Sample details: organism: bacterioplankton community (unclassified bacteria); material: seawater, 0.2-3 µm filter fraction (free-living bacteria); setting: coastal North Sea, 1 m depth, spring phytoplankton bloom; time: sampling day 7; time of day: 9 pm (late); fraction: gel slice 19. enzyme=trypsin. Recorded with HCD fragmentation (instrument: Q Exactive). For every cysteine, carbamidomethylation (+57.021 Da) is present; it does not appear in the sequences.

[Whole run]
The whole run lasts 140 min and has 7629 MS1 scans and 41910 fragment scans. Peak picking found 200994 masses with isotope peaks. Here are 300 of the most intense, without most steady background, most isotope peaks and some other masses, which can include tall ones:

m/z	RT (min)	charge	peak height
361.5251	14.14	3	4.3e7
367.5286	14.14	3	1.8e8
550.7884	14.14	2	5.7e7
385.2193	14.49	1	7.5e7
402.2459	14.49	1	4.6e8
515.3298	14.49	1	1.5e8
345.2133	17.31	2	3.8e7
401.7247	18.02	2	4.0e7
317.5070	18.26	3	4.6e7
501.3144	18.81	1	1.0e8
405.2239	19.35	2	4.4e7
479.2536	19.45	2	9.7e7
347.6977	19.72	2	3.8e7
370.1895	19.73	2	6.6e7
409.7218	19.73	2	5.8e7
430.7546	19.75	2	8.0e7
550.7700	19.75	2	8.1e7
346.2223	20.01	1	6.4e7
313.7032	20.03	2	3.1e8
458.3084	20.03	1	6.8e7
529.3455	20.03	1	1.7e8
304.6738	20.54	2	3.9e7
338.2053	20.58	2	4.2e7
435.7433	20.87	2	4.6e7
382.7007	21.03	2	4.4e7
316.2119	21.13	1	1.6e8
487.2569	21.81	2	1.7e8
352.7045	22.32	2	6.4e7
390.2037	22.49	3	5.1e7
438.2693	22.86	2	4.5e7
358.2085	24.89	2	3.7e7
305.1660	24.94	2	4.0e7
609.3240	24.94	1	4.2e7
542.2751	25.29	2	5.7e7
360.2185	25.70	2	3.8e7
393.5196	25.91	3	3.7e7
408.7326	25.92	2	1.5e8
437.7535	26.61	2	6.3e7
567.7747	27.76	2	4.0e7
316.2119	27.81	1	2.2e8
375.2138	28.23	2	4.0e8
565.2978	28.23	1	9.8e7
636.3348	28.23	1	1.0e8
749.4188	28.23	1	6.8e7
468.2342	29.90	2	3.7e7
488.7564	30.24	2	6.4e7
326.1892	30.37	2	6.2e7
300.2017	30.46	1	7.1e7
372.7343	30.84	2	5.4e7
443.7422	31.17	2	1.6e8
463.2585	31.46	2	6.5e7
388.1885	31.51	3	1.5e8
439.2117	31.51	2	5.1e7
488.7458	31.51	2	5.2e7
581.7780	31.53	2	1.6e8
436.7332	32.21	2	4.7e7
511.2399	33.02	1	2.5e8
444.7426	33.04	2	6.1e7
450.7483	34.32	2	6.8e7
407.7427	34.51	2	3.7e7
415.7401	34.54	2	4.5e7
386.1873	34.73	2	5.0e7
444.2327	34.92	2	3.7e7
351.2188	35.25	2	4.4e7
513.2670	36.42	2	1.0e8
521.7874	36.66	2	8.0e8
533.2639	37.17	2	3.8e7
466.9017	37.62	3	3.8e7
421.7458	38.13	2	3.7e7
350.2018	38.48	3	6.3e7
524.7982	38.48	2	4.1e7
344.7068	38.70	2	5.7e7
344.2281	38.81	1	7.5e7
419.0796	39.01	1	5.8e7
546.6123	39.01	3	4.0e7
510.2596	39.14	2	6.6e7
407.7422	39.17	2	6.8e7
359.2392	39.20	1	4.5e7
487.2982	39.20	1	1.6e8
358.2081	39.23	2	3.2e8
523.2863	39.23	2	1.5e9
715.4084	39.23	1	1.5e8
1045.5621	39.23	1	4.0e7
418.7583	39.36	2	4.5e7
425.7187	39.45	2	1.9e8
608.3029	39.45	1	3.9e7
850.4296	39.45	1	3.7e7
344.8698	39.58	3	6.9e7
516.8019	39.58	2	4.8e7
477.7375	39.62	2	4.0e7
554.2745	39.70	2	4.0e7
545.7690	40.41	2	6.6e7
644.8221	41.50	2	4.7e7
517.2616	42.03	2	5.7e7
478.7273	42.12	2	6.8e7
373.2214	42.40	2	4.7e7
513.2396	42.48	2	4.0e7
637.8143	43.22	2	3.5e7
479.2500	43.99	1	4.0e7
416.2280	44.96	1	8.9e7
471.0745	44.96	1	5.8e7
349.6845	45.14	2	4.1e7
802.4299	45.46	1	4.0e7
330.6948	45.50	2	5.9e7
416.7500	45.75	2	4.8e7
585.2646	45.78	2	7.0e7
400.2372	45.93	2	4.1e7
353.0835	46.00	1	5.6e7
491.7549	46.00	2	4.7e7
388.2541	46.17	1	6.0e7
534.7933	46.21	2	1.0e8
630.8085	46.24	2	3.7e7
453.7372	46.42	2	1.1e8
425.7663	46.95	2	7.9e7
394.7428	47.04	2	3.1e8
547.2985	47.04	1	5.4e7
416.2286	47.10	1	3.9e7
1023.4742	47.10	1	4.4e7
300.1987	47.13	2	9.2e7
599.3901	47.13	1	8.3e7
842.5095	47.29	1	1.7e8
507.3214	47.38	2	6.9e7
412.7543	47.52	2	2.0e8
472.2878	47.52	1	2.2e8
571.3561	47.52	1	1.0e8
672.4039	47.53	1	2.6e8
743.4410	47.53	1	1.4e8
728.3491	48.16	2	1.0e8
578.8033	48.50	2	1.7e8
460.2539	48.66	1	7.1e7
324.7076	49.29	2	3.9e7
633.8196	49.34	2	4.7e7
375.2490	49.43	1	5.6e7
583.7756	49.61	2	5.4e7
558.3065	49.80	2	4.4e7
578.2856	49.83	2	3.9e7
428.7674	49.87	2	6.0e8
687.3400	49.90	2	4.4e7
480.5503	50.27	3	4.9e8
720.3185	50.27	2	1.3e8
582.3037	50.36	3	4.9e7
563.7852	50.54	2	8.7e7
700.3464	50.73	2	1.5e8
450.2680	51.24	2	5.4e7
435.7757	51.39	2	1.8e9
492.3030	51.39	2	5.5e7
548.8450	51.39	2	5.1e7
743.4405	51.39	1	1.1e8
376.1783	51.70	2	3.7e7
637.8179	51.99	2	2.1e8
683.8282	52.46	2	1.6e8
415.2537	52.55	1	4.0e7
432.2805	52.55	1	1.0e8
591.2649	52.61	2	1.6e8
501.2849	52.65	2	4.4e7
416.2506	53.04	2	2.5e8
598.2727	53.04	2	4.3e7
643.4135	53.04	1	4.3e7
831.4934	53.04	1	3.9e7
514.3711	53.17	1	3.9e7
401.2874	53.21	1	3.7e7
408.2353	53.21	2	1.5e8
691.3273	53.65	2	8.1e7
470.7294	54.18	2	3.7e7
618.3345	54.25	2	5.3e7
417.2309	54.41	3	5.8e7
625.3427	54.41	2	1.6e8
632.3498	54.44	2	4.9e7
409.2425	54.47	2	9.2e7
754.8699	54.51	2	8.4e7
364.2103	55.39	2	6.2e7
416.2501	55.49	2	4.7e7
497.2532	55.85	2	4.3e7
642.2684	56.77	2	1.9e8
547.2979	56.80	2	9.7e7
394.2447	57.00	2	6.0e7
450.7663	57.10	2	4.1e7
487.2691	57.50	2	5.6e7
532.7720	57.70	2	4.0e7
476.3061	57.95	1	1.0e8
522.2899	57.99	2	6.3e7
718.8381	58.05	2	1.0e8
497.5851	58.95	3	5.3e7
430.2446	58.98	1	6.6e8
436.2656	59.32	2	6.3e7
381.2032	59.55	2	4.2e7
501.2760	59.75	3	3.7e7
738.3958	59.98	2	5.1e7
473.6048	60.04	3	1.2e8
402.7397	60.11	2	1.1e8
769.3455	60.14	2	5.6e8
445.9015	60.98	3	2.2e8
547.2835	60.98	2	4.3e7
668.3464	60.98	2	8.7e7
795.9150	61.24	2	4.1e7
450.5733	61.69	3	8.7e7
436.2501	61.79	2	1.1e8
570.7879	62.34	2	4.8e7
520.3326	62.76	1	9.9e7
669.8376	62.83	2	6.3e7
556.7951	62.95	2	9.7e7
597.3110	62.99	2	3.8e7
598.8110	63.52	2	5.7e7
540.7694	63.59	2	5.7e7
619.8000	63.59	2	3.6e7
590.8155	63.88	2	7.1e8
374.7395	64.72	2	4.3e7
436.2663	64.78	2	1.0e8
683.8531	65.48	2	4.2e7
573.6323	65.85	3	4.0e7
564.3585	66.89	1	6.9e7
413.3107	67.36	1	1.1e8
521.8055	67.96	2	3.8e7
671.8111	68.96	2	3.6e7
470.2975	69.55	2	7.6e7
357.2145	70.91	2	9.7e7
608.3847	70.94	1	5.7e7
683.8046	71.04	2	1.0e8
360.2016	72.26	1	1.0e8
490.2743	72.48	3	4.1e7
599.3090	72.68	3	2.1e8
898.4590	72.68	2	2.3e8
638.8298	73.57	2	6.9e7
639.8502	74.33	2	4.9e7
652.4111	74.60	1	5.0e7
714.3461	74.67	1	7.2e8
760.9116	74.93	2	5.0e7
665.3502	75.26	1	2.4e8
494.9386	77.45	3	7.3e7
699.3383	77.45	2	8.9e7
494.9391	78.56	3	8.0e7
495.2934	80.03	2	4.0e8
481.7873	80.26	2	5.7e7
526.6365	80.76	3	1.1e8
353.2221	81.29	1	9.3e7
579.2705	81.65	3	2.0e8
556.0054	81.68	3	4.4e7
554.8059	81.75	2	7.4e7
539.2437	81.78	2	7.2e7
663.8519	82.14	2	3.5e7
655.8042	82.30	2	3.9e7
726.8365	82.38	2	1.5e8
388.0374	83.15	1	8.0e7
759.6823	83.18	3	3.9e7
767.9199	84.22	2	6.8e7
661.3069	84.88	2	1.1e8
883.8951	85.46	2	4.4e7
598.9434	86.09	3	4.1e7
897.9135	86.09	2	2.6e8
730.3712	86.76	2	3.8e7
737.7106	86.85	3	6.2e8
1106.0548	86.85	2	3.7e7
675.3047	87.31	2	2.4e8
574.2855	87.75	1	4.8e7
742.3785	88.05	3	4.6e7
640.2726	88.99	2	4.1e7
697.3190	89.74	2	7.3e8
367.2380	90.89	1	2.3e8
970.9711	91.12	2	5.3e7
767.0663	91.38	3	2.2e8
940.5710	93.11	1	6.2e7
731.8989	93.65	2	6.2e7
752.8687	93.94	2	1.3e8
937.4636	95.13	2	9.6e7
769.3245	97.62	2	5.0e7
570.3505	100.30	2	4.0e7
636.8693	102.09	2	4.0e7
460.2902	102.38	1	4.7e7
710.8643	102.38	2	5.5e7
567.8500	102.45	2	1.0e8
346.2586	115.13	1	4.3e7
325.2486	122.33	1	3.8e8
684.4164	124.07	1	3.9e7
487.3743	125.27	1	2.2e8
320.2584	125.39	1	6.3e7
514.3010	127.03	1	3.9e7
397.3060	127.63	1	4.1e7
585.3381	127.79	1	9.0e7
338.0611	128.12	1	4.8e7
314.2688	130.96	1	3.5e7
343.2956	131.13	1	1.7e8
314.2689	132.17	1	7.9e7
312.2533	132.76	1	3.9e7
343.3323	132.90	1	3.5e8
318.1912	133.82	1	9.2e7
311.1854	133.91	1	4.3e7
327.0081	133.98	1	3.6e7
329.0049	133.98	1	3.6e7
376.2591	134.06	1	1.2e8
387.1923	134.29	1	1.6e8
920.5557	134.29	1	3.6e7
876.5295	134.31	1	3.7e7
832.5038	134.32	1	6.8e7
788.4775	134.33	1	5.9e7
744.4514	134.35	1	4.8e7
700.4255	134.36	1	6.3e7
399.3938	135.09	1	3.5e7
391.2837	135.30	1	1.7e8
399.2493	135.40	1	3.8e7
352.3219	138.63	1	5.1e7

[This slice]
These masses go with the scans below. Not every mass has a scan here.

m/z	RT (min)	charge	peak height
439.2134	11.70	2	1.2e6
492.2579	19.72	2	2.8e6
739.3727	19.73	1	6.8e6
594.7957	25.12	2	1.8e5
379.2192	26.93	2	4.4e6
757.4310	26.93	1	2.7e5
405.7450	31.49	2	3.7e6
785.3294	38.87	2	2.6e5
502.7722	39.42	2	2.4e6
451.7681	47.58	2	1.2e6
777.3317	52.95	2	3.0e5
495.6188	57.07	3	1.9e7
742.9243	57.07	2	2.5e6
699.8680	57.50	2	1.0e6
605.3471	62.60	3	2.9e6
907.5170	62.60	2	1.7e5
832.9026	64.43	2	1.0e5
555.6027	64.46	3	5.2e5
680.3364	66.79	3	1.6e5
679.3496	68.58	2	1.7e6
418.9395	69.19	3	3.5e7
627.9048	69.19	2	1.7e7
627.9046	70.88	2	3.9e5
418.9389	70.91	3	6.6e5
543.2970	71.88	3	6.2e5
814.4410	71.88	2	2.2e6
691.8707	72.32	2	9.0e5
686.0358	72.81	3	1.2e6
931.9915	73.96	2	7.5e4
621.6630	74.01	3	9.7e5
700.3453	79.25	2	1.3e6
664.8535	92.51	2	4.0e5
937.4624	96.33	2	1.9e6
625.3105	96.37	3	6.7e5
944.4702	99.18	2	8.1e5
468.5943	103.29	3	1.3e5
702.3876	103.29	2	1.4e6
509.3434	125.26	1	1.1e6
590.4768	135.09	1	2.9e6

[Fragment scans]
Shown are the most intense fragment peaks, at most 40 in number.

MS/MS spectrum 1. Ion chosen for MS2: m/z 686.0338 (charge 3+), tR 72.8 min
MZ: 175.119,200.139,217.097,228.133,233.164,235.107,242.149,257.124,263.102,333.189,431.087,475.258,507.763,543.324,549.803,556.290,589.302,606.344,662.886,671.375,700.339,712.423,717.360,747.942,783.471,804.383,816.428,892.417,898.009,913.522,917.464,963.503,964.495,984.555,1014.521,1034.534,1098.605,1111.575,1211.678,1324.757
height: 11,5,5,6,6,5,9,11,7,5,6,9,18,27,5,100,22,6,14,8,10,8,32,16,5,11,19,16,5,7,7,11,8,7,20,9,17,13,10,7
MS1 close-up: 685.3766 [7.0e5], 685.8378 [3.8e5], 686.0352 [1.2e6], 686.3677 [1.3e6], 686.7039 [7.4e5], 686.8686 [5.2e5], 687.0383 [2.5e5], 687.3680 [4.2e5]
Annotated peaks:
175.119 y1 +R
333.189 y3 +GT
543.324 y5 +PI
671.375 y6 +Q
913.522 y8 +NK
984.555 y9 +A
1098.605 y10 +N
549.803 y10++
1211.678 y11 +L
606.344 y11++
1324.757 y12 +L
662.886 y12++
712.423 y13++ +V
747.942 y14++ +A
783.471 y15++ +A
263.102 b2 +FD
235.107 a2
242.149 internal AAV
257.124 internal NAA
Candidate: FDNNAAVLLNANKQPIGTR
Chance of being right: 0.99

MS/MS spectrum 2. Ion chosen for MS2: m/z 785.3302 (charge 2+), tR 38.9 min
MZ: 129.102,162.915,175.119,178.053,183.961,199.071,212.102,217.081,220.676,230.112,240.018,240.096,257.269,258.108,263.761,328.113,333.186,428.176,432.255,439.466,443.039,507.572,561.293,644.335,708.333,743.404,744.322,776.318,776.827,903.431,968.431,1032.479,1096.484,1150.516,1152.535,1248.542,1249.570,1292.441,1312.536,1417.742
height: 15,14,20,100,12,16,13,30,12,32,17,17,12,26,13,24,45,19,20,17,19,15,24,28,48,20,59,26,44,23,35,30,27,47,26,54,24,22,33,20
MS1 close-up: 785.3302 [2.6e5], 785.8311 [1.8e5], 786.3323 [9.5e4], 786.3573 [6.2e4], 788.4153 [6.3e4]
Annotated peaks:
175.119 y1 +R
333.186 y3 +SA
432.255 y4 +V
561.293 y5 +E
708.333 y6 +M[Oxidation]
1096.484 y9 +ECV
1312.536 y11 +SE
258.108 b2 +QE
644.335 y6-CH4SO
743.404 y7-CH4SO
903.431 y8-CH4SO
1032.479 y9-CH4SO
1248.542 y11-CH4SO
240.096 b2-H2O
328.113 b3-NH3
230.112 a2
776.318 precursor-H2O++
776.827 precursor-NH3++
Candidate: QESEECVM[Oxidation]EVSAR
Chance of being right: 0.99

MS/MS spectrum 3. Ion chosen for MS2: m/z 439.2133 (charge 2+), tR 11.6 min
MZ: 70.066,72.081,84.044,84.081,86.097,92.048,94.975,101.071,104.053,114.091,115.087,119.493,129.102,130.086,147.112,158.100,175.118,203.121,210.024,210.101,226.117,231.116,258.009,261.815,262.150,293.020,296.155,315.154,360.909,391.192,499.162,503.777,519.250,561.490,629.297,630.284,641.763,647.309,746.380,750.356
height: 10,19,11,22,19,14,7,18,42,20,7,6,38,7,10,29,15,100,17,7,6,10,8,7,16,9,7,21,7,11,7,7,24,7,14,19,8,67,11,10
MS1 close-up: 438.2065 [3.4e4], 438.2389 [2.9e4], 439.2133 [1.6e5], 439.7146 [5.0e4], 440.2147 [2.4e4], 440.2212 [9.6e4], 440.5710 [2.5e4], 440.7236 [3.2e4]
Annotated peaks:
175.118 y1 +R
262.150 y2 +S
391.192 y3 +E
519.250 y4 +Q
647.309 y5 +Q
746.380 y6 +V
231.116 b2 +MV
629.297 y5-H2O
630.284 y5-NH3
315.154 y5-H2O++
203.121 a2
72.081 Imm-V
84.044 Imm-E-H2O
101.071 Imm-Q
104.053 Imm-M
Candidate: MVQQESR
Chance of being right: 0.99

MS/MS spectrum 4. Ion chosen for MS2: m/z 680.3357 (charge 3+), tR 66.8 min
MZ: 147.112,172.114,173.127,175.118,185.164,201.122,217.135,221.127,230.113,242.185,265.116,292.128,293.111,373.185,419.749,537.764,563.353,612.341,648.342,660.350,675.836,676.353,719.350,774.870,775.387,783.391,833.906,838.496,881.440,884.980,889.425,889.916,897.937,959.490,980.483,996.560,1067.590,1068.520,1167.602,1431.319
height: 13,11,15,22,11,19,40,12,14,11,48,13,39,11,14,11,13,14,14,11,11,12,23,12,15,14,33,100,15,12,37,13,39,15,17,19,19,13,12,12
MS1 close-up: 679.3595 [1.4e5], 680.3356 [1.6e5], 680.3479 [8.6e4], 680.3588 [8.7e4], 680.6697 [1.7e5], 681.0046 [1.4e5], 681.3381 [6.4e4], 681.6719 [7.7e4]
Annotated peaks: no ion series assigned
Candidate: none found

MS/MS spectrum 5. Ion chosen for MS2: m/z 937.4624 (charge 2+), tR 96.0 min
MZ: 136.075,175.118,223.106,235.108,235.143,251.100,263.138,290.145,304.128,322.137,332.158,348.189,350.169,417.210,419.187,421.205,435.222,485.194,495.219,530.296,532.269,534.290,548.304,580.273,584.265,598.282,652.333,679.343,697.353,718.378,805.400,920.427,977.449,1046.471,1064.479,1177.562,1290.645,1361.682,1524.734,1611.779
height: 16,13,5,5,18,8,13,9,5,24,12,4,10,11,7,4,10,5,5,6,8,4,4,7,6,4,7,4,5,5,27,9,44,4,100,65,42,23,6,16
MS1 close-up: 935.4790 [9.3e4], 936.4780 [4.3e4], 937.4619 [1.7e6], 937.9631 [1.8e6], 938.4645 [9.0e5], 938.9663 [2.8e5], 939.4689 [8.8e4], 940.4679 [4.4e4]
Annotated peaks:
175.118 y1 +R
290.145 y2 +D
419.187 y3 +E
532.269 y4 +L
805.400 y7 +SSV
920.427 y8 +D
977.449 y9 +G
1064.479 y10 +S
1177.562 y11 +L
1290.645 y12 +L
1361.682 y13 +A
1524.734 y14 +Y
1611.779 y15 +S
263.138 b2 +YV
350.169 b3 +S
584.265 b5 +YA
697.353 b6 +L
1046.471 y10-H2O
332.158 b3-H2O
495.219 b4-H2O
679.343 b6-H2O
235.143 a2
223.106 internal SY-CO
235.108 internal YA
251.100 internal SY
304.128 internal SYA-H2O
322.137 internal SYA
348.189 internal YAL
421.205 internal VSYA
435.222 internal SYAL
136.075 Imm-Y
Candidate: YVSYALLSGDSSVLEDR
Chance of being right: 0.99

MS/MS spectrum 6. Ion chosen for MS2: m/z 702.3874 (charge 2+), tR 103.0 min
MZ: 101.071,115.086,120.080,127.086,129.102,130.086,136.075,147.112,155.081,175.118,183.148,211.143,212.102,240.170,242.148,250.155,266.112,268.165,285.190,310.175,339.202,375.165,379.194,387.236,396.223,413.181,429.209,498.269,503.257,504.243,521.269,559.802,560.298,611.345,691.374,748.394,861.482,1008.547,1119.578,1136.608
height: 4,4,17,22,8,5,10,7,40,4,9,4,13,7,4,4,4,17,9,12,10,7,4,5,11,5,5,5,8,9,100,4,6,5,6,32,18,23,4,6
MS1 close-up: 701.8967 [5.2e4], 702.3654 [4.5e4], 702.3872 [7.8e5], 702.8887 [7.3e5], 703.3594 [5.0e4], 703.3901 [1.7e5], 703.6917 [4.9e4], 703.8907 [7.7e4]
Annotated peaks:
147.112 y1 +K
310.175 y2 +Y
521.269 y4 +PN
691.374 y6 +GI
748.394 y7 +G
861.482 y8 +L
1008.547 y9 +F
1136.608 y10 +Q
155.081 b2 +GP
268.165 b3 +L
396.223 b4 +Q
129.102 y1-H2O
130.086 y1-NH3
503.257 y4-H2O
504.243 y4-NH3
1119.578 y10-NH3
560.298 y10-NH3++
250.155 b3-H2O
379.194 b4-NH3
127.086 a2
240.170 a3
183.148 internal PL-CO
211.143 internal PL
212.102 internal PN
242.148 internal LQ
339.202 internal PLQ
375.165 internal PNY
101.071 Imm-Q
120.080 Imm-F
136.075 Imm-Y
Candidate: GPLQFLGGIPNYK
Chance of being right: 0.99

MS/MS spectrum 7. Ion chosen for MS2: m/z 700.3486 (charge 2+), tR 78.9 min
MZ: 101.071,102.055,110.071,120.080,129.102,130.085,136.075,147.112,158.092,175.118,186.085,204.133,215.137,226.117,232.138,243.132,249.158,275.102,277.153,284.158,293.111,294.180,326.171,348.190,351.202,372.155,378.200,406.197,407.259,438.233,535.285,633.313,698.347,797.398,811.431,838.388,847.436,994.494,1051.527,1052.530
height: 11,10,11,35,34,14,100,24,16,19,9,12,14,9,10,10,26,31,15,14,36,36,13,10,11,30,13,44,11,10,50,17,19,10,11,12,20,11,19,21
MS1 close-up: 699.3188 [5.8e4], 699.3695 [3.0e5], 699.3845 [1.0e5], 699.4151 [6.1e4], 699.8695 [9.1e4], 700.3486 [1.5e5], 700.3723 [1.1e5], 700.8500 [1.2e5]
Annotated peaks:
147.112 y1 +K
204.133 y2 +G
351.202 y3 +F
438.233 y4 +S
535.285 y5 +P
698.347 y6 +Y
811.431 y7 +L
243.132 b2 +EL
129.102 y1-H2O
130.085 y1-NH3
326.171 b3-CH4SO
372.155 b3-H2O
102.055 a1
215.137 a2
249.158 internal LY-CO
277.153 internal LY
101.071 Imm-Q
120.080 Imm-F
136.075 Imm-Y
Candidate: ELM[Oxidation]AQLYPSFGK
Chance of being right: 0.99

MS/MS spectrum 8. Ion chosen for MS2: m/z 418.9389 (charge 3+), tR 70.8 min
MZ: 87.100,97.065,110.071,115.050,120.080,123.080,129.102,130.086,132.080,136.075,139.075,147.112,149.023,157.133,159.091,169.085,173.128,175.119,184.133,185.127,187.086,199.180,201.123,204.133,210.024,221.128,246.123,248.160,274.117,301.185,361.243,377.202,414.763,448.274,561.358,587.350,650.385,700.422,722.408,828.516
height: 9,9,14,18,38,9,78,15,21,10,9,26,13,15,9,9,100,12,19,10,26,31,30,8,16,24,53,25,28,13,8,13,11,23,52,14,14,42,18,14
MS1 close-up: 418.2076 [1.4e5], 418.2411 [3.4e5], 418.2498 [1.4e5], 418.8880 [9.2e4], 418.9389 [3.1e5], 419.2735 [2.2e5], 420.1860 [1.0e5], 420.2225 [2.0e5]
Annotated peaks:
147.112 y1 +K
377.202 y3 +TE
700.422 y6 +PII
828.516 y7 +K
414.763 y7++
201.123 b2 +SI
129.102 y1-H2O
130.086 y1-NH3
173.128 a2
Candidate: SILIKPIITEK
Chance of being right: 0.99

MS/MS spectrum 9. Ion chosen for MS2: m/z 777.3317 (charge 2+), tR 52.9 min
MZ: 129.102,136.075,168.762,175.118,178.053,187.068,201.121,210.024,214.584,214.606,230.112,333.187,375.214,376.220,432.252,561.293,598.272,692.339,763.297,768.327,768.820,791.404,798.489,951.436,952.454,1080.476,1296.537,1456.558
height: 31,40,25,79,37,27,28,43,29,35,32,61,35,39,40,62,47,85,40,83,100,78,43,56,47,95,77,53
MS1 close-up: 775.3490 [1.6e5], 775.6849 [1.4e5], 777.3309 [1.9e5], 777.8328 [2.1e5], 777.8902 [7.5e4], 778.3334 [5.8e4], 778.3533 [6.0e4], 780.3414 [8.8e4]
Relative to scan 2, the neutral mass is about 16.00 Da lighter. Shared peaks include scan 2's y1, y3, y4 and y5. Shifted by that mass: that scan's y6 to 692.339, y9 to 1080.476, y11 to 1296.537.
Annotated peaks:
175.118 y1 +R
333.187 y3 +SA
432.252 y4 +V
561.293 y5 +E
692.339 y6 +M
791.404 y7 +V
951.436 y8 +C
1080.476 y9 +E
1296.537 y11 +SE
230.112 a2
768.327 precursor-H2O++
768.820 precursor-NH3++
Candidate: QESEECVMEVSAR
Chance of being right: 0.99

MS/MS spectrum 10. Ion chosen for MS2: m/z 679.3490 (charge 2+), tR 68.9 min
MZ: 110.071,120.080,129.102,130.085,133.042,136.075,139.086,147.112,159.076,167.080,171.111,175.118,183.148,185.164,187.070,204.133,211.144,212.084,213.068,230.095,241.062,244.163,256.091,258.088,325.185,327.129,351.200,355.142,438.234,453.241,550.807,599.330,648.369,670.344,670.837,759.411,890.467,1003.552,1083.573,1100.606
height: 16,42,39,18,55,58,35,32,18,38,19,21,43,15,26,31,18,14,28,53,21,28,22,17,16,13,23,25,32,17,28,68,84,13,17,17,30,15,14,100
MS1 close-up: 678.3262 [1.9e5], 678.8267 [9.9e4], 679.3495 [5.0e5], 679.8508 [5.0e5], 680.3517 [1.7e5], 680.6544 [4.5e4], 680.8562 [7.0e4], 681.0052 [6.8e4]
Annotated peaks:
147.112 y1 +K
204.133 y2 +G
351.200 y3 +F
438.234 y4 +S
648.369 y6 +PL
890.467 y8 +NQ
1003.552 y9 +I
1100.606 y10 +P
550.807 y10++
599.330 y11++ +P
258.088 b2 +CP
355.142 b3 +P
129.102 y1-H2O
130.085 y1-NH3
1083.573 y10-NH3
133.042 a1
230.095 a2
670.344 precursor-H2O++
670.837 precursor-NH3++
183.148 internal PI-CO
211.144 internal PI
325.185 internal PIN
453.241 internal PINQ
120.080 Imm-F
Candidate: CPPINQPLSFGK
Chance of being right: 0.99

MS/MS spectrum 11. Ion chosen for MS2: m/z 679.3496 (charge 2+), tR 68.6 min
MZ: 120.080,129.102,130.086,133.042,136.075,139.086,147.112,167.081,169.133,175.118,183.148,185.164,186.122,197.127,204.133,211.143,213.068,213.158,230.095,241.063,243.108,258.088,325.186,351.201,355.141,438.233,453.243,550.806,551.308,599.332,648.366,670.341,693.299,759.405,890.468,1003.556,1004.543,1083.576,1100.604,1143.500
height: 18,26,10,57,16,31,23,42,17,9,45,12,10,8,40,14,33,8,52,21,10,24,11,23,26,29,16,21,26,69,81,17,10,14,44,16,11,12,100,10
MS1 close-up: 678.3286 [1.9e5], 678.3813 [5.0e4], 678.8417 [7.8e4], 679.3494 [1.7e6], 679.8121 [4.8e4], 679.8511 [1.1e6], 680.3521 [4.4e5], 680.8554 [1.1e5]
Same precursor as scan 10 and at about the same time. The peaks in common include that scan's y3, y4, y6, y8, y9, y10, y10++ and y11++.
Annotated peaks:
147.112 y1 +K
204.133 y2 +G
351.201 y3 +F
438.233 y4 +S
648.366 y6 +PL
890.468 y8 +NQ
1003.556 y9 +I
1100.604 y10 +P
550.806 y10++
599.332 y11++ +P
258.088 b2 +CP
355.141 b3 +P
129.102 y1-H2O
130.086 y1-NH3
186.122 y2-H2O
759.405 y7-NH3
1083.576 y10-NH3
693.299 b6-NH3
133.042 a1
230.095 a2
670.341 precursor-H2O++
183.148 internal PI-CO
211.143 internal PI
243.108 internal NQ
325.186 internal PIN
453.243 internal PINQ
120.080 Imm-F
551.308 y10++ M+1
Candidate: CPPINQPLSFGK
Chance of being right: 0.99

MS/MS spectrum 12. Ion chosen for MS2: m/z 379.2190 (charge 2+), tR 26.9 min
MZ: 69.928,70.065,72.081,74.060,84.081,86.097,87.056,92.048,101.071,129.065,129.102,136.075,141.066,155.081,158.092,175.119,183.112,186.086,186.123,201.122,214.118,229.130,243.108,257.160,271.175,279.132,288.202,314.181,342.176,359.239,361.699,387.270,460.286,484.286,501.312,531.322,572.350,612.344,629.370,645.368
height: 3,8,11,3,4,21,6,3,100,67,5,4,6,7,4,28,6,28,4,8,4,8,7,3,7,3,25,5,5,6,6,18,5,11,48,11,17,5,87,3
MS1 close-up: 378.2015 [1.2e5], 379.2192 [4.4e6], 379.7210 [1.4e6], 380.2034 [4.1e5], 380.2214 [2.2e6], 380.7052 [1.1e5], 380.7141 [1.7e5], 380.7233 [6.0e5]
Annotated peaks:
175.119 y1 +R
288.202 y2 +L
387.270 y3 +V
501.312 y4 +N
572.350 y5 +A
629.370 y6 +G
129.065 b2 +GA
186.086 b3 +G
271.175 y2-NH3
484.286 y4-NH3
612.344 y6-NH3
101.071 a2
158.092 a3
186.123 internal NV-CO
214.118 internal NV
243.108 internal GAN
342.176 internal GANV
72.081 Imm-V
86.097 Imm-L/I
87.056 Imm-N
Candidate: GAGANVLR
Chance of being right: 0.98

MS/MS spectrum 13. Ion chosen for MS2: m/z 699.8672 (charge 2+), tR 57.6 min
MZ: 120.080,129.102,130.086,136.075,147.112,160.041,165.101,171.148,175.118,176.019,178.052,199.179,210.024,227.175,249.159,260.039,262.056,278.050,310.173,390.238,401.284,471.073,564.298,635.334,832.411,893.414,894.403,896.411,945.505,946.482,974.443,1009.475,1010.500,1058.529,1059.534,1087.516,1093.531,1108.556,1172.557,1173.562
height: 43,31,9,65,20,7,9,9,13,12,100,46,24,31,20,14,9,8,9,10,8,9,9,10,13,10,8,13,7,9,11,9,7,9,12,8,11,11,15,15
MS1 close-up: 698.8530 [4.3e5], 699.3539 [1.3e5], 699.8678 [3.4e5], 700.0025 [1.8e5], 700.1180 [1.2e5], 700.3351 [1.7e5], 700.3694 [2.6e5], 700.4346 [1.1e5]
Annotated peaks:
147.112 y1 +K
564.298 y5
635.334 y6 +A
896.411 y8 +NM[Oxidation]
1172.557 y10 +YL
227.175 b2 +II
390.238 b3 +Y
129.102 y1-H2O
130.086 y1-NH3
832.411 y8-CH4SO
1108.556 y10-CH4SO
199.179 a2
136.075 Imm-Y
1173.562 y10 M+1
Candidate: IIYLNM[Oxidation]ATTNTK
Chance of being right: 0.99

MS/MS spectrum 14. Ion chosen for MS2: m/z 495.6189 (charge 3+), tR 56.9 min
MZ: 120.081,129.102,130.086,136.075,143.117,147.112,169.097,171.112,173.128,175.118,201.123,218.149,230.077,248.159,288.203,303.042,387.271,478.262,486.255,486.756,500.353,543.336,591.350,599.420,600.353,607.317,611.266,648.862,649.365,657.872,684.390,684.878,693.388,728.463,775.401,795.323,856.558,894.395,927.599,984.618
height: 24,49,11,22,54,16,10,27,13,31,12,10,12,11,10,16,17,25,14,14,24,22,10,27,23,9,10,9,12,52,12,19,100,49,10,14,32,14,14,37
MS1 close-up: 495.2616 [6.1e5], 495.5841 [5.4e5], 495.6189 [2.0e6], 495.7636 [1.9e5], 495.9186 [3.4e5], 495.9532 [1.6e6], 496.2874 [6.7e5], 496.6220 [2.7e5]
Annotated peaks:
175.118 y1 +R
288.203 y2 +I
387.271 y3 +V
500.353 y4 +L
599.420 y5 +V
728.463 y6 +E
856.558 y7 +K
927.599 y8 +A
984.618 y9 +G
543.336 y10++ +T
600.353 y11++ +N
657.872 y12++ +D
693.388 y13++ +A
171.112 b2 +VA
591.350 y11-H2O++
648.862 y12-H2O++
684.390 y13-H2O++
684.878 y13-NH3++
143.117 a2
230.077 internal DN
649.365 y12-H2O++ M+1
Candidate: VADNTGAKEVLVIR
Chance of being right: 0.99

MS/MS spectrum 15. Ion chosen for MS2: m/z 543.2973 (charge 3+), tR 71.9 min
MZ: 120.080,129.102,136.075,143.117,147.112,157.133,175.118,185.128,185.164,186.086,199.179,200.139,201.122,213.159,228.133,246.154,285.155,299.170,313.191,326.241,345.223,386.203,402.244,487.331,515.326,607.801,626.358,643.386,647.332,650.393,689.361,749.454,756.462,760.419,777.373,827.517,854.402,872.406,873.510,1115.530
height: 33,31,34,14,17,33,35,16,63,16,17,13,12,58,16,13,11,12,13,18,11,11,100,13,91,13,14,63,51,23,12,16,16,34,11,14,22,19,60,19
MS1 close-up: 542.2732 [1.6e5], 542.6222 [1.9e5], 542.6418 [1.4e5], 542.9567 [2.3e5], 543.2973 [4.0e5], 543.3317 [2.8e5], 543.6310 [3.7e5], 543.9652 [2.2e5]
Annotated peaks: no ion series assigned
Candidate: no peptide assigned

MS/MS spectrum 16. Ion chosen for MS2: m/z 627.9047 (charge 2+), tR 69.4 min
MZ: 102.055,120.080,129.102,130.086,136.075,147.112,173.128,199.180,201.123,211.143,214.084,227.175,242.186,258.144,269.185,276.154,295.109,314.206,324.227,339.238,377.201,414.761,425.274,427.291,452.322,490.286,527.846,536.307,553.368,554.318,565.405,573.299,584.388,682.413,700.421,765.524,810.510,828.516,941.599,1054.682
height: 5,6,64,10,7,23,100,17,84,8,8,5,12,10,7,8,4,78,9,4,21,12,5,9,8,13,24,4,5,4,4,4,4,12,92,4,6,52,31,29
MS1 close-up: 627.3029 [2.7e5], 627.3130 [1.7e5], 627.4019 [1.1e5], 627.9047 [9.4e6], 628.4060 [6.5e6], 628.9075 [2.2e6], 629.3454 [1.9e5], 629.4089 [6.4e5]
Same neutral mass as scan 8, at another charge. Recurring here: that scan's b2, y1, y3, y6, y7 and y7++.
Annotated peaks:
147.112 y1 +K
276.154 y2 +E
377.201 y3 +T
490.286 y4 +I
700.421 y6 +PI
828.516 y7 +K
414.761 y7++
941.599 y8 +I
1054.682 y9 +L
527.846 y9++
584.388 y10++ +I
201.123 b2 +SI
314.206 b3 +L
427.291 b4 +I
765.524 b7 +KPI
129.102 y1-H2O
130.086 y1-NH3
258.144 y2-H2O
682.413 y6-H2O
810.510 y7-H2O
173.128 a2
199.180 internal IL-CO
211.143 internal PI
227.175 internal IL
242.186 internal IK
324.227 internal PII
339.238 internal IKP
425.274 internal PIIT
452.322 internal LIKP
554.318 internal PIITE
102.055 Imm-E
Candidate: SILIKPIITEK
Chance of being right: 0.99

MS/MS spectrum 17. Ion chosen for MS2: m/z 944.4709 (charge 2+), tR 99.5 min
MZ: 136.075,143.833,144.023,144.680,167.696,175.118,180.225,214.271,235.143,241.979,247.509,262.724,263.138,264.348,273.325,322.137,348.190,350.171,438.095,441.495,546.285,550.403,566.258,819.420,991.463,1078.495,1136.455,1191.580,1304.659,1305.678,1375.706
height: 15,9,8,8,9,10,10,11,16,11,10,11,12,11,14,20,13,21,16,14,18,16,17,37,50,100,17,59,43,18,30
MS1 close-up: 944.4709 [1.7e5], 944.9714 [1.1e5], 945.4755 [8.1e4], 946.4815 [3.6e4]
Annotated peaks:
175.118 y1 +R
546.285 y4 +LED[Methyl]
819.420 y7 +SSV
991.463 y9 +GD
1078.495 y10 +S
1191.580 y11 +L
1304.659 y12 +L
1375.706 y13 +A
263.138 b2 +YV
350.171 b3 +S
566.258 b5-H2O
235.143 a2
322.137 internal SYA
348.190 internal YAL
136.075 Imm-Y
Candidate: YVSYALLSGDSSVLED[Methyl]R
Chance of being right: 0.45
Not ruled out: YVSYALLSGDSSVLE[Methyl]DR [0.45]
Localization is not certain.

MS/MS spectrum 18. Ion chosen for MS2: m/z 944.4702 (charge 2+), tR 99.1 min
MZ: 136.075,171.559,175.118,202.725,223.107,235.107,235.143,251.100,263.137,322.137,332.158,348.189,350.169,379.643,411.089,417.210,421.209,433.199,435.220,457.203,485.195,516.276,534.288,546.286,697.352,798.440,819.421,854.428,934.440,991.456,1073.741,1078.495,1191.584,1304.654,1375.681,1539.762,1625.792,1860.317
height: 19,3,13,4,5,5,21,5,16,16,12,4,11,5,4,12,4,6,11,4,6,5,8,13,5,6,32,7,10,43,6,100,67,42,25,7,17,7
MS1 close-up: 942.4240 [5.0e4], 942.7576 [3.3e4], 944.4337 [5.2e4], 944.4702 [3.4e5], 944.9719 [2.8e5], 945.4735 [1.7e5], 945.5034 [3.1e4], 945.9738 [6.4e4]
Annotated peaks:
175.118 y1 +R
433.199 y3 +ED[Methyl]
546.286 y4 +L
819.421 y7 +SSV
934.440 y8 +D
991.456 y9 +G
1078.495 y10 +S
1191.584 y11 +L
1304.654 y12 +L
1375.681 y13 +A
1625.792 y15 +SY
263.137 b2 +YV
350.169 b3 +S
697.352 b6 +YAL
854.428 y16-NH3++
332.158 b3-H2O
235.143 a2
223.107 internal SY-CO
235.107 internal YA
251.100 internal SY
322.137 internal SYA
348.189 internal YAL
421.209 internal VSYA
435.220 internal SYAL
136.075 Imm-Y
Candidate: YVSYALLSGDSSVLED[Methyl]R
Chance of being right: 0.45
Not ruled out: YVSYALLSGDSSVLE[Methyl]DR [0.45]
Localization is not certain.

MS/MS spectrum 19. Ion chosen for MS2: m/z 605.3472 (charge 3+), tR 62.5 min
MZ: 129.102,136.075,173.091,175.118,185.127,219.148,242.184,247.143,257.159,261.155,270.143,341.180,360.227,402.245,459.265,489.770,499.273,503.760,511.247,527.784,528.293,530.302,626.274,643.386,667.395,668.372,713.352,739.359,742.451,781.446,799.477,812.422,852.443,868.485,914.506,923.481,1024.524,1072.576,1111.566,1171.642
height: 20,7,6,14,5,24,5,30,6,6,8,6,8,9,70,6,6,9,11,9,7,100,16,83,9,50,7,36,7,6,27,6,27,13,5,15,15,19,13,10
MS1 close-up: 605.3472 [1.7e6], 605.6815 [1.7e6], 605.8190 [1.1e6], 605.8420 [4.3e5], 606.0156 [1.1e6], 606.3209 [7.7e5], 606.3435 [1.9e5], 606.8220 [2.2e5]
Annotated peaks:
175.118 y1 +R
402.245 y4 +GAV
459.265 y5 +G
530.302 y6 +A
643.386 y7 +I
742.451 y8 +V
799.477 y9 +G
247.143 b2 +VF
360.227 b3 +I
914.506 b9
1072.576 b11 +TG
1171.642 b12 +V
257.159 y2-NH3
499.273 b10-H2O++
527.784 b11-H2O++
219.148 a2
185.127 internal IA
242.184 internal IK
Candidate: VFIKPASNGTGVIAGGAVR
Chance of being right: 0.99

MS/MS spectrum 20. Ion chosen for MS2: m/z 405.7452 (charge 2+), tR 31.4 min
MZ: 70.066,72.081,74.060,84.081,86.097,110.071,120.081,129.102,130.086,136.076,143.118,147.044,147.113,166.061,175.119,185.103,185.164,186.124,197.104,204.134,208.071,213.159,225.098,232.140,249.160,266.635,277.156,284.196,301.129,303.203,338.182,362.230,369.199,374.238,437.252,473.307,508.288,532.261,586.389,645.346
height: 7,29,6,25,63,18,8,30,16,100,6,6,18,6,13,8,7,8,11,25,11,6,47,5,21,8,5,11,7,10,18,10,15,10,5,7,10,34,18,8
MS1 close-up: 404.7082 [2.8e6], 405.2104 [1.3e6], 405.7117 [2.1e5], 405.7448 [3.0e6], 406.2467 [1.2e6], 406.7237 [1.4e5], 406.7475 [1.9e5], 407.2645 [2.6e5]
Annotated peaks:
147.113 y1 +K
204.134 y2 +G
303.203 y3 +V
374.238 y4 +A
473.307 y5 +V
586.389 y6 +L
362.230 y7++ +H
225.098 b2 +SH
338.182 b3 +L
437.252 b4 +V
508.288 b5 +A
129.102 y1-H2O
130.086 y1-NH3
186.124 y2-H2O
197.104 a2
185.164 internal LV-CO
213.159 internal LV
284.196 internal LVA
72.081 Imm-V
84.081 Imm-K-NH3
86.097 Imm-L/I
110.071 Imm-H
Candidate: SHLVAVGK
Chance of being right: 0.99

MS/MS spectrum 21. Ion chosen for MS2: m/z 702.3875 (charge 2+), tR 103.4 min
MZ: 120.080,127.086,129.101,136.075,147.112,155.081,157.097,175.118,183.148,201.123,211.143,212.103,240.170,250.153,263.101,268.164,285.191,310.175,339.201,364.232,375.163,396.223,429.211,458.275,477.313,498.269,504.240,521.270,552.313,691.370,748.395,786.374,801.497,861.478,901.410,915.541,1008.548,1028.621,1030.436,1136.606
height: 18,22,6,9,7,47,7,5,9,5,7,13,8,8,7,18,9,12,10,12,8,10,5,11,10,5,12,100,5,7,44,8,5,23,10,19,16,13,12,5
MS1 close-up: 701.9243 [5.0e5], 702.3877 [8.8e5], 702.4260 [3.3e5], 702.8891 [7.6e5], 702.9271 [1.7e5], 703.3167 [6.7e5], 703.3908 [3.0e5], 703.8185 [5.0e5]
The same precursor as scan 6 and at about the same time. Recurring here: that scan's y1, y2, y4, y6, y7, y8, y9 and y10.
Annotated peaks:
147.112 y1 +K
310.175 y2 +Y
521.270 y4 +PN
691.370 y6 +GI
748.395 y7 +G
861.478 y8 +L
1008.548 y9 +F
1136.606 y10 +Q
155.081 b2 +GP
268.164 b3 +L
396.223 b4 +Q
129.101 y1-H2O
504.240 y4-NH3
250.153 b3-H2O
127.086 a2
240.170 a3
183.148 internal PL-CO
211.143 internal PL
212.103 internal PN
339.201 internal PLQ
375.163 internal PNY
120.080 Imm-F
136.075 Imm-Y
Candidate: GPLQFLGGIPNYK
Chance of being right: 0.99

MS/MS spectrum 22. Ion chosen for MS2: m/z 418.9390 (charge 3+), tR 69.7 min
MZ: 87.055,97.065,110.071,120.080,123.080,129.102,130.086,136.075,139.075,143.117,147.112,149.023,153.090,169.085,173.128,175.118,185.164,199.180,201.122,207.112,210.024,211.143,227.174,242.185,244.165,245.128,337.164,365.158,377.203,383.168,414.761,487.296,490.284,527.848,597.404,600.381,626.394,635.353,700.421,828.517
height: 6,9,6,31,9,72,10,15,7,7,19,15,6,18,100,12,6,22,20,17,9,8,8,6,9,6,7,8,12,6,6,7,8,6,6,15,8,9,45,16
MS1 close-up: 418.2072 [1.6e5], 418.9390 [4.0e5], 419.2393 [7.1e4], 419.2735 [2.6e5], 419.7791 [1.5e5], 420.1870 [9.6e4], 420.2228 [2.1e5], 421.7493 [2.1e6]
Same precursor as scan 8. Recurring here: that scan's b2, y1, y3, y6, y7 and y7++.
Annotated peaks:
147.112 y1 +K
377.203 y3 +TE
490.284 y4 +I
700.421 y6 +PI
828.517 y7 +K
414.761 y7++
527.848 y9++ +LI
201.122 b2 +SI
129.102 y1-H2O
130.086 y1-NH3
173.128 a2
Candidate: SILIKPIITEK
Chance of being right: 0.99

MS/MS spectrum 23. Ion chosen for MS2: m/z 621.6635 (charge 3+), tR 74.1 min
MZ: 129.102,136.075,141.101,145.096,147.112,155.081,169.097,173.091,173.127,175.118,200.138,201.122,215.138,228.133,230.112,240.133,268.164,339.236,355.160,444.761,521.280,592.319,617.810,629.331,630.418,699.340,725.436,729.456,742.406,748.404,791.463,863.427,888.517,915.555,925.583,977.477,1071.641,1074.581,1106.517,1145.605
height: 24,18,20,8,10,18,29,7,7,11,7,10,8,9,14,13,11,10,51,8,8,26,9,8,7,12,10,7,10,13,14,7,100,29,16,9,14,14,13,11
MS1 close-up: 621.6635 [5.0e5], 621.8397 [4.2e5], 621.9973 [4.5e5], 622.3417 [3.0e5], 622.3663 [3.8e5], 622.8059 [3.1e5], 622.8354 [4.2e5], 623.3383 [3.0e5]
Annotated peaks:
175.118 y1 +R
521.280 y4 +QAF
592.319 y5 +A
748.404 y7 +GV
863.427 y8 +D
977.477 y9 +N
1106.517 y10 +E
617.810 y11++ +K
699.340 y12++ +Y
155.081 b2 +GP
268.164 b3 +L
228.133 internal GVA
136.075 Imm-Y
Candidate: GPLVVYKENDGVAQAFR
Chance of being right: 0.99

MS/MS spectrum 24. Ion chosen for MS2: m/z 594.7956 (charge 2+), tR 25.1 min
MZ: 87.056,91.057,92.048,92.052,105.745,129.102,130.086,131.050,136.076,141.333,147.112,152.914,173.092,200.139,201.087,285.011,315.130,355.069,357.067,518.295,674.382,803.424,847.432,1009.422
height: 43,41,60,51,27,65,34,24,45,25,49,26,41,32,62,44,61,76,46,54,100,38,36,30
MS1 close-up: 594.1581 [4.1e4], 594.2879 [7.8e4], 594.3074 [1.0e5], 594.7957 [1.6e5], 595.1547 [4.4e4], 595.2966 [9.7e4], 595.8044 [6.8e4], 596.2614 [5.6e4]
Annotated peaks: no ion series assigned
Candidate: no confident match

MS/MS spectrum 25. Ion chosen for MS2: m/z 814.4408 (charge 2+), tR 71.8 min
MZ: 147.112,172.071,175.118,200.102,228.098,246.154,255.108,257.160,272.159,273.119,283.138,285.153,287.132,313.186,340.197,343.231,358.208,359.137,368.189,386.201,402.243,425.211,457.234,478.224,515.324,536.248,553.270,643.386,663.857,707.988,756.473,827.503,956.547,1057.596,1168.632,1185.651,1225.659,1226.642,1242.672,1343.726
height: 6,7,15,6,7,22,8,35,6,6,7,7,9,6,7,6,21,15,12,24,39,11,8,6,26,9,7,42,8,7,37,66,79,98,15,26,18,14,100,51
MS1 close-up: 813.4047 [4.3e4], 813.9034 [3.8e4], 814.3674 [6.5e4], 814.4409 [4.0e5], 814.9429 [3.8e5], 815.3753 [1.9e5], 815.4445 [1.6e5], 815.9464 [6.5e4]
Annotated peaks: no ion series assigned
Candidate: unassigned

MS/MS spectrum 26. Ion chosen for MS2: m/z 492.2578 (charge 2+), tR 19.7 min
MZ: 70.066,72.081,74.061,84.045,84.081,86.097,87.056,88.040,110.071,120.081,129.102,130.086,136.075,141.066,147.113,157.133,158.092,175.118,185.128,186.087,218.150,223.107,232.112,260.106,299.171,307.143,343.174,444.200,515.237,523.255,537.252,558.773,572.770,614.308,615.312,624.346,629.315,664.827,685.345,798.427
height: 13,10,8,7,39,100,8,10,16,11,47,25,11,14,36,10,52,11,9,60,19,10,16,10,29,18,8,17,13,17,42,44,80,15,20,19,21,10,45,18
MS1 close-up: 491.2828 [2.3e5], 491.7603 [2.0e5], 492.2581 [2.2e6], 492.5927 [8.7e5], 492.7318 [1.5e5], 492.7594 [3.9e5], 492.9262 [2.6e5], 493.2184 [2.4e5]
Annotated peaks:
147.113 y1 +K
307.143 y2 +C
444.200 y3 +H
515.237 y4 +A
614.308 y5 +V
685.345 y6 +A
343.174 y6++
798.427 y7 +I
186.087 b2 +NA
299.171 b3 +I
129.102 y1-H2O
130.086 y1-NH3
87.056 a1
158.092 a2
157.133 internal AI-CO
185.128 internal AI
72.081 Imm-V
84.081 Imm-K-NH3
86.097 Imm-L/I
110.071 Imm-H
Candidate: NAIAVAHCK
Chance of being right: 0.99

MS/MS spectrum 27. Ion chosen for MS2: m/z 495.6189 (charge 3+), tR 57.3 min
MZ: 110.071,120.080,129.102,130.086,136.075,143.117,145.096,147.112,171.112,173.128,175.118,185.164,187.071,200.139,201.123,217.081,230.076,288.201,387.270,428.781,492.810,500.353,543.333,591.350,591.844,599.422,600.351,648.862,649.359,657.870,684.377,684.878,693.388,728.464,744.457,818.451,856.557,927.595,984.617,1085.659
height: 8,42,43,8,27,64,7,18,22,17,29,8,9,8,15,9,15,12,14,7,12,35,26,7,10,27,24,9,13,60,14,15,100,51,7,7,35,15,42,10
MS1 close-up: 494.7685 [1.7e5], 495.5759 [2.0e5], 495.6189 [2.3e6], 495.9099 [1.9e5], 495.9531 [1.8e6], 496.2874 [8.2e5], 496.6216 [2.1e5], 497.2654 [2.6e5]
The same precursor as scan 14 and at about the same time. Shared peaks include that scan's y6, y7, y8, y9, y10++, y11++, y12++ and y13++.
Annotated peaks:
175.118 y1 +R
288.201 y2 +I
387.270 y3 +V
500.353 y4 +L
599.422 y5 +V
728.464 y6 +E
856.557 y7 +K
428.781 y7++
927.595 y8 +A
984.617 y9 +G
492.810 y9++
1085.659 y10 +T
543.333 y10++
600.351 y11++ +N
657.870 y12++ +D
693.388 y13++ +A
171.112 b2 +VA
591.350 y11-H2O++
591.844 y11-NH3++
648.862 y12-H2O++
649.359 y12-NH3++
684.377 y13-H2O++
684.878 y13-NH3++
143.117 a2
187.071 internal AD
200.139 internal AK
230.076 internal DN
Candidate: VADNTGAKEVLVIR
Chance of being right: 0.99

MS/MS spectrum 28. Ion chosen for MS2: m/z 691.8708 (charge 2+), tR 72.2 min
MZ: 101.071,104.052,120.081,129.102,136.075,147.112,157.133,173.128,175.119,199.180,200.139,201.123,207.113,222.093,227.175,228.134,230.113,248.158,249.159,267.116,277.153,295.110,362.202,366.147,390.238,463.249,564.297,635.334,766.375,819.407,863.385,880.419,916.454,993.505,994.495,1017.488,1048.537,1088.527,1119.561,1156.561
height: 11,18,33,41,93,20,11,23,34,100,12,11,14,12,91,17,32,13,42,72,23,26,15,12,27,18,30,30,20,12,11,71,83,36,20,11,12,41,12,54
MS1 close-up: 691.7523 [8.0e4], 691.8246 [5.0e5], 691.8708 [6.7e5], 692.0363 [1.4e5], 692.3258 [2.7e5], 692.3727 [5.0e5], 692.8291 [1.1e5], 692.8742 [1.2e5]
Relative to scan 13, this peptide measures about 15.99 Da lighter. Recurring here: scan 13's b2, b3, y1, y5 and y6. Moved by the same mass: scan 13's y8 to 880.419, y10 to 1156.561.
Annotated peaks:
147.112 y1 +K
248.158 y2 +T
362.202 y3 +N
463.249 y4 +T
564.297 y5 +T
635.334 y6 +A
766.375 y7 +M
880.419 y8 +N
993.505 y9 +L
1156.561 y10 +Y
227.175 b2 +II
390.238 b3 +Y
129.102 y1-H2O
863.385 y8-NH3
199.180 a2
200.139 internal LN-CO
228.134 internal LN
249.159 internal IY-CO
277.153 internal IY
104.052 Imm-M
136.075 Imm-Y
Candidate: IIYLNMATTNTK
Chance of being right: 0.99

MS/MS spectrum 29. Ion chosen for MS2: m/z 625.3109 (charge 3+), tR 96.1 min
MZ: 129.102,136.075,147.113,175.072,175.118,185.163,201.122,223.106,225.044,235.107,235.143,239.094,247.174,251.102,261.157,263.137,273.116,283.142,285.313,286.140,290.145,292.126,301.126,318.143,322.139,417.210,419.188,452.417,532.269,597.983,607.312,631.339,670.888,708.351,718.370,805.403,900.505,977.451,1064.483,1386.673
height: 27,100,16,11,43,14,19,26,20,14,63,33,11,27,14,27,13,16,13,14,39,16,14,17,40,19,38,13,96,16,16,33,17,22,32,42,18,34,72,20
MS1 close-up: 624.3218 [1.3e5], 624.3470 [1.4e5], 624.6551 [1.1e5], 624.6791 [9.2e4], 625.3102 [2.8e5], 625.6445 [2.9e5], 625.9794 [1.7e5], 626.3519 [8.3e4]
The same neutral mass as scan 5, in a different charge state and at about the same time. The peaks in common include scan 5's b2, y1, y2, y3, y4, y7, y9 and y10.
Annotated peaks:
175.118 y1 +R
290.145 y2 +D
419.188 y3 +E
532.269 y4 +L
631.339 y5 +V
718.370 y6 +S
805.403 y7 +S
977.451 y9 +GD
1064.483 y10 +S
263.137 b2 +YV
273.116 y2-NH3
235.143 a2
175.072 internal SS
201.122 internal LS
223.106 internal SY-CO
235.107 internal YA
251.102 internal SY
322.139 internal SYA
136.075 Imm-Y
Candidate: YVSYALLSGDSSVLEDR
Chance of being right: 0.99

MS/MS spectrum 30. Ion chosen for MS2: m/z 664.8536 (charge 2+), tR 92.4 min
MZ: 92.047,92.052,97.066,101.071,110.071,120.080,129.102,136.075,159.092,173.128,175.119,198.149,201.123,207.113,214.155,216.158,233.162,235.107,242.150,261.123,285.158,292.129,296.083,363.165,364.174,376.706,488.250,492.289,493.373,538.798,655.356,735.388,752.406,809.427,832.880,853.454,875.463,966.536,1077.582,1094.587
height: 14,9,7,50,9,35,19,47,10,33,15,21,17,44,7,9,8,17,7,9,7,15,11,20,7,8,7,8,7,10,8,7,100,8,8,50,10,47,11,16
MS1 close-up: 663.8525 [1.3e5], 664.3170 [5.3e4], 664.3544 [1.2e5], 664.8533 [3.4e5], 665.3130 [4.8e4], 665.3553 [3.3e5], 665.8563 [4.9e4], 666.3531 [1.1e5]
Annotated peaks:
175.119 y1 +R
492.289 y4 +IGF
655.356 y5 +Y
752.406 y6 +P
376.706 y6++
853.454 y7 +T
966.536 y8 +L
1094.587 y9 +Q
235.107 b2 +AY
363.165 b3 +Q
735.388 y6-NH3
538.798 y9-H2O++
207.113 a2
214.155 internal QL-CO
242.150 internal QL
261.123 internal PY
292.129 internal YQ
101.071 Imm-Q
120.080 Imm-F
136.075 Imm-Y
Candidate: AYQLTPYIGFR
Chance of being right: 0.99

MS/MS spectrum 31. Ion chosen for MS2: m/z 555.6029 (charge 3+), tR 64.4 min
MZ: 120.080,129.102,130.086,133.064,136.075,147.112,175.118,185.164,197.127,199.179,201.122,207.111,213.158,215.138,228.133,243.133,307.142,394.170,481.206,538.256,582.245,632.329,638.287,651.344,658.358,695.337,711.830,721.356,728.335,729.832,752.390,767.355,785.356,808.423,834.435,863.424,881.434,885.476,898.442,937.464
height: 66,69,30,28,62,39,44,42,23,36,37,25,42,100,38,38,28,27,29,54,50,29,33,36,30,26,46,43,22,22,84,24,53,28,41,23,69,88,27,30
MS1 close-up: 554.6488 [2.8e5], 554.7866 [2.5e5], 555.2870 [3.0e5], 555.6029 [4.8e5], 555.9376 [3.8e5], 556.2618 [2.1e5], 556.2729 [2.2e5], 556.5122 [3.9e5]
Annotated peaks:
147.112 y1 +K
307.142 y2 +C
394.170 y3 +S
481.206 y4 +S
582.245 y5 +T
695.337 y6 +L
808.423 y7 +L
937.464 y8 +E
711.830 y12++
243.133 b2 +LE
728.335 b6
129.102 y1-H2O
130.086 y1-NH3
767.355 y13-H2O++
215.138 a2
120.080 Imm-F
Candidate: LESFNHELLTSSCK
Chance of being right: 0.99

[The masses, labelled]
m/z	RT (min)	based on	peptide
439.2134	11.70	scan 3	MVQQESR
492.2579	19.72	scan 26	NAIAVAHCK
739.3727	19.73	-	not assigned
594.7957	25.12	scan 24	not assigned
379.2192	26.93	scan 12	GAGANVLR
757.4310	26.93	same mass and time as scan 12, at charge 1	GAGANVLR
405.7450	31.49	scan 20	SHLVAVGK
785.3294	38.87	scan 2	QESEECVM[Oxidation]EVSAR
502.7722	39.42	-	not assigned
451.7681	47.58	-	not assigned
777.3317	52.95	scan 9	QESEECVMEVSAR
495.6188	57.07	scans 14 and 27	VADNTGAKEVLVIR
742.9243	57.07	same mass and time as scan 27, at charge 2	VADNTGAKEVLVIR
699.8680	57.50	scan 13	IIYLNM[Oxidation]ATTNTK
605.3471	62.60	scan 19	VFIKPASNGTGVIAGGAVR
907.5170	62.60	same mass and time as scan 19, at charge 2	VFIKPASNGTGVIAGGAVR
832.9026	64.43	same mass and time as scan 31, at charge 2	LESFNHELLTSSCK
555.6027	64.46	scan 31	LESFNHELLTSSCK
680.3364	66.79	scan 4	not assigned
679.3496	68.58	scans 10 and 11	CPPINQPLSFGK
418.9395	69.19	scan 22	SILIKPIITEK
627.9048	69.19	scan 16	SILIKPIITEK
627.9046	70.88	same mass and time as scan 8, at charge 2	SILIKPIITEK
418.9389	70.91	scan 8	SILIKPIITEK
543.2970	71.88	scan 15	not assigned
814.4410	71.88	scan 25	not assigned
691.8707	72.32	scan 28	IIYLNMATTNTK
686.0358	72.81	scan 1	FDNNAAVLLNANKQPIGTR
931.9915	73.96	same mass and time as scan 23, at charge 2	GPLVVYKENDGVAQAFR
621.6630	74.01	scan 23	GPLVVYKENDGVAQAFR
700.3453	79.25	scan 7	ELM[Oxidation]AQLYPSFGK
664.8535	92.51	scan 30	AYQLTPYIGFR
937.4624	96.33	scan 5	YVSYALLSGDSSVLEDR
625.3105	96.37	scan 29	YVSYALLSGDSSVLEDR
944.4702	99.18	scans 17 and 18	YVSYALLSGDSSVLED[Methyl]R (site uncertain)
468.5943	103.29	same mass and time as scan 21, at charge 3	GPLQFLGGIPNYK
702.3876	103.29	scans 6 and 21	GPLQFLGGIPNYK
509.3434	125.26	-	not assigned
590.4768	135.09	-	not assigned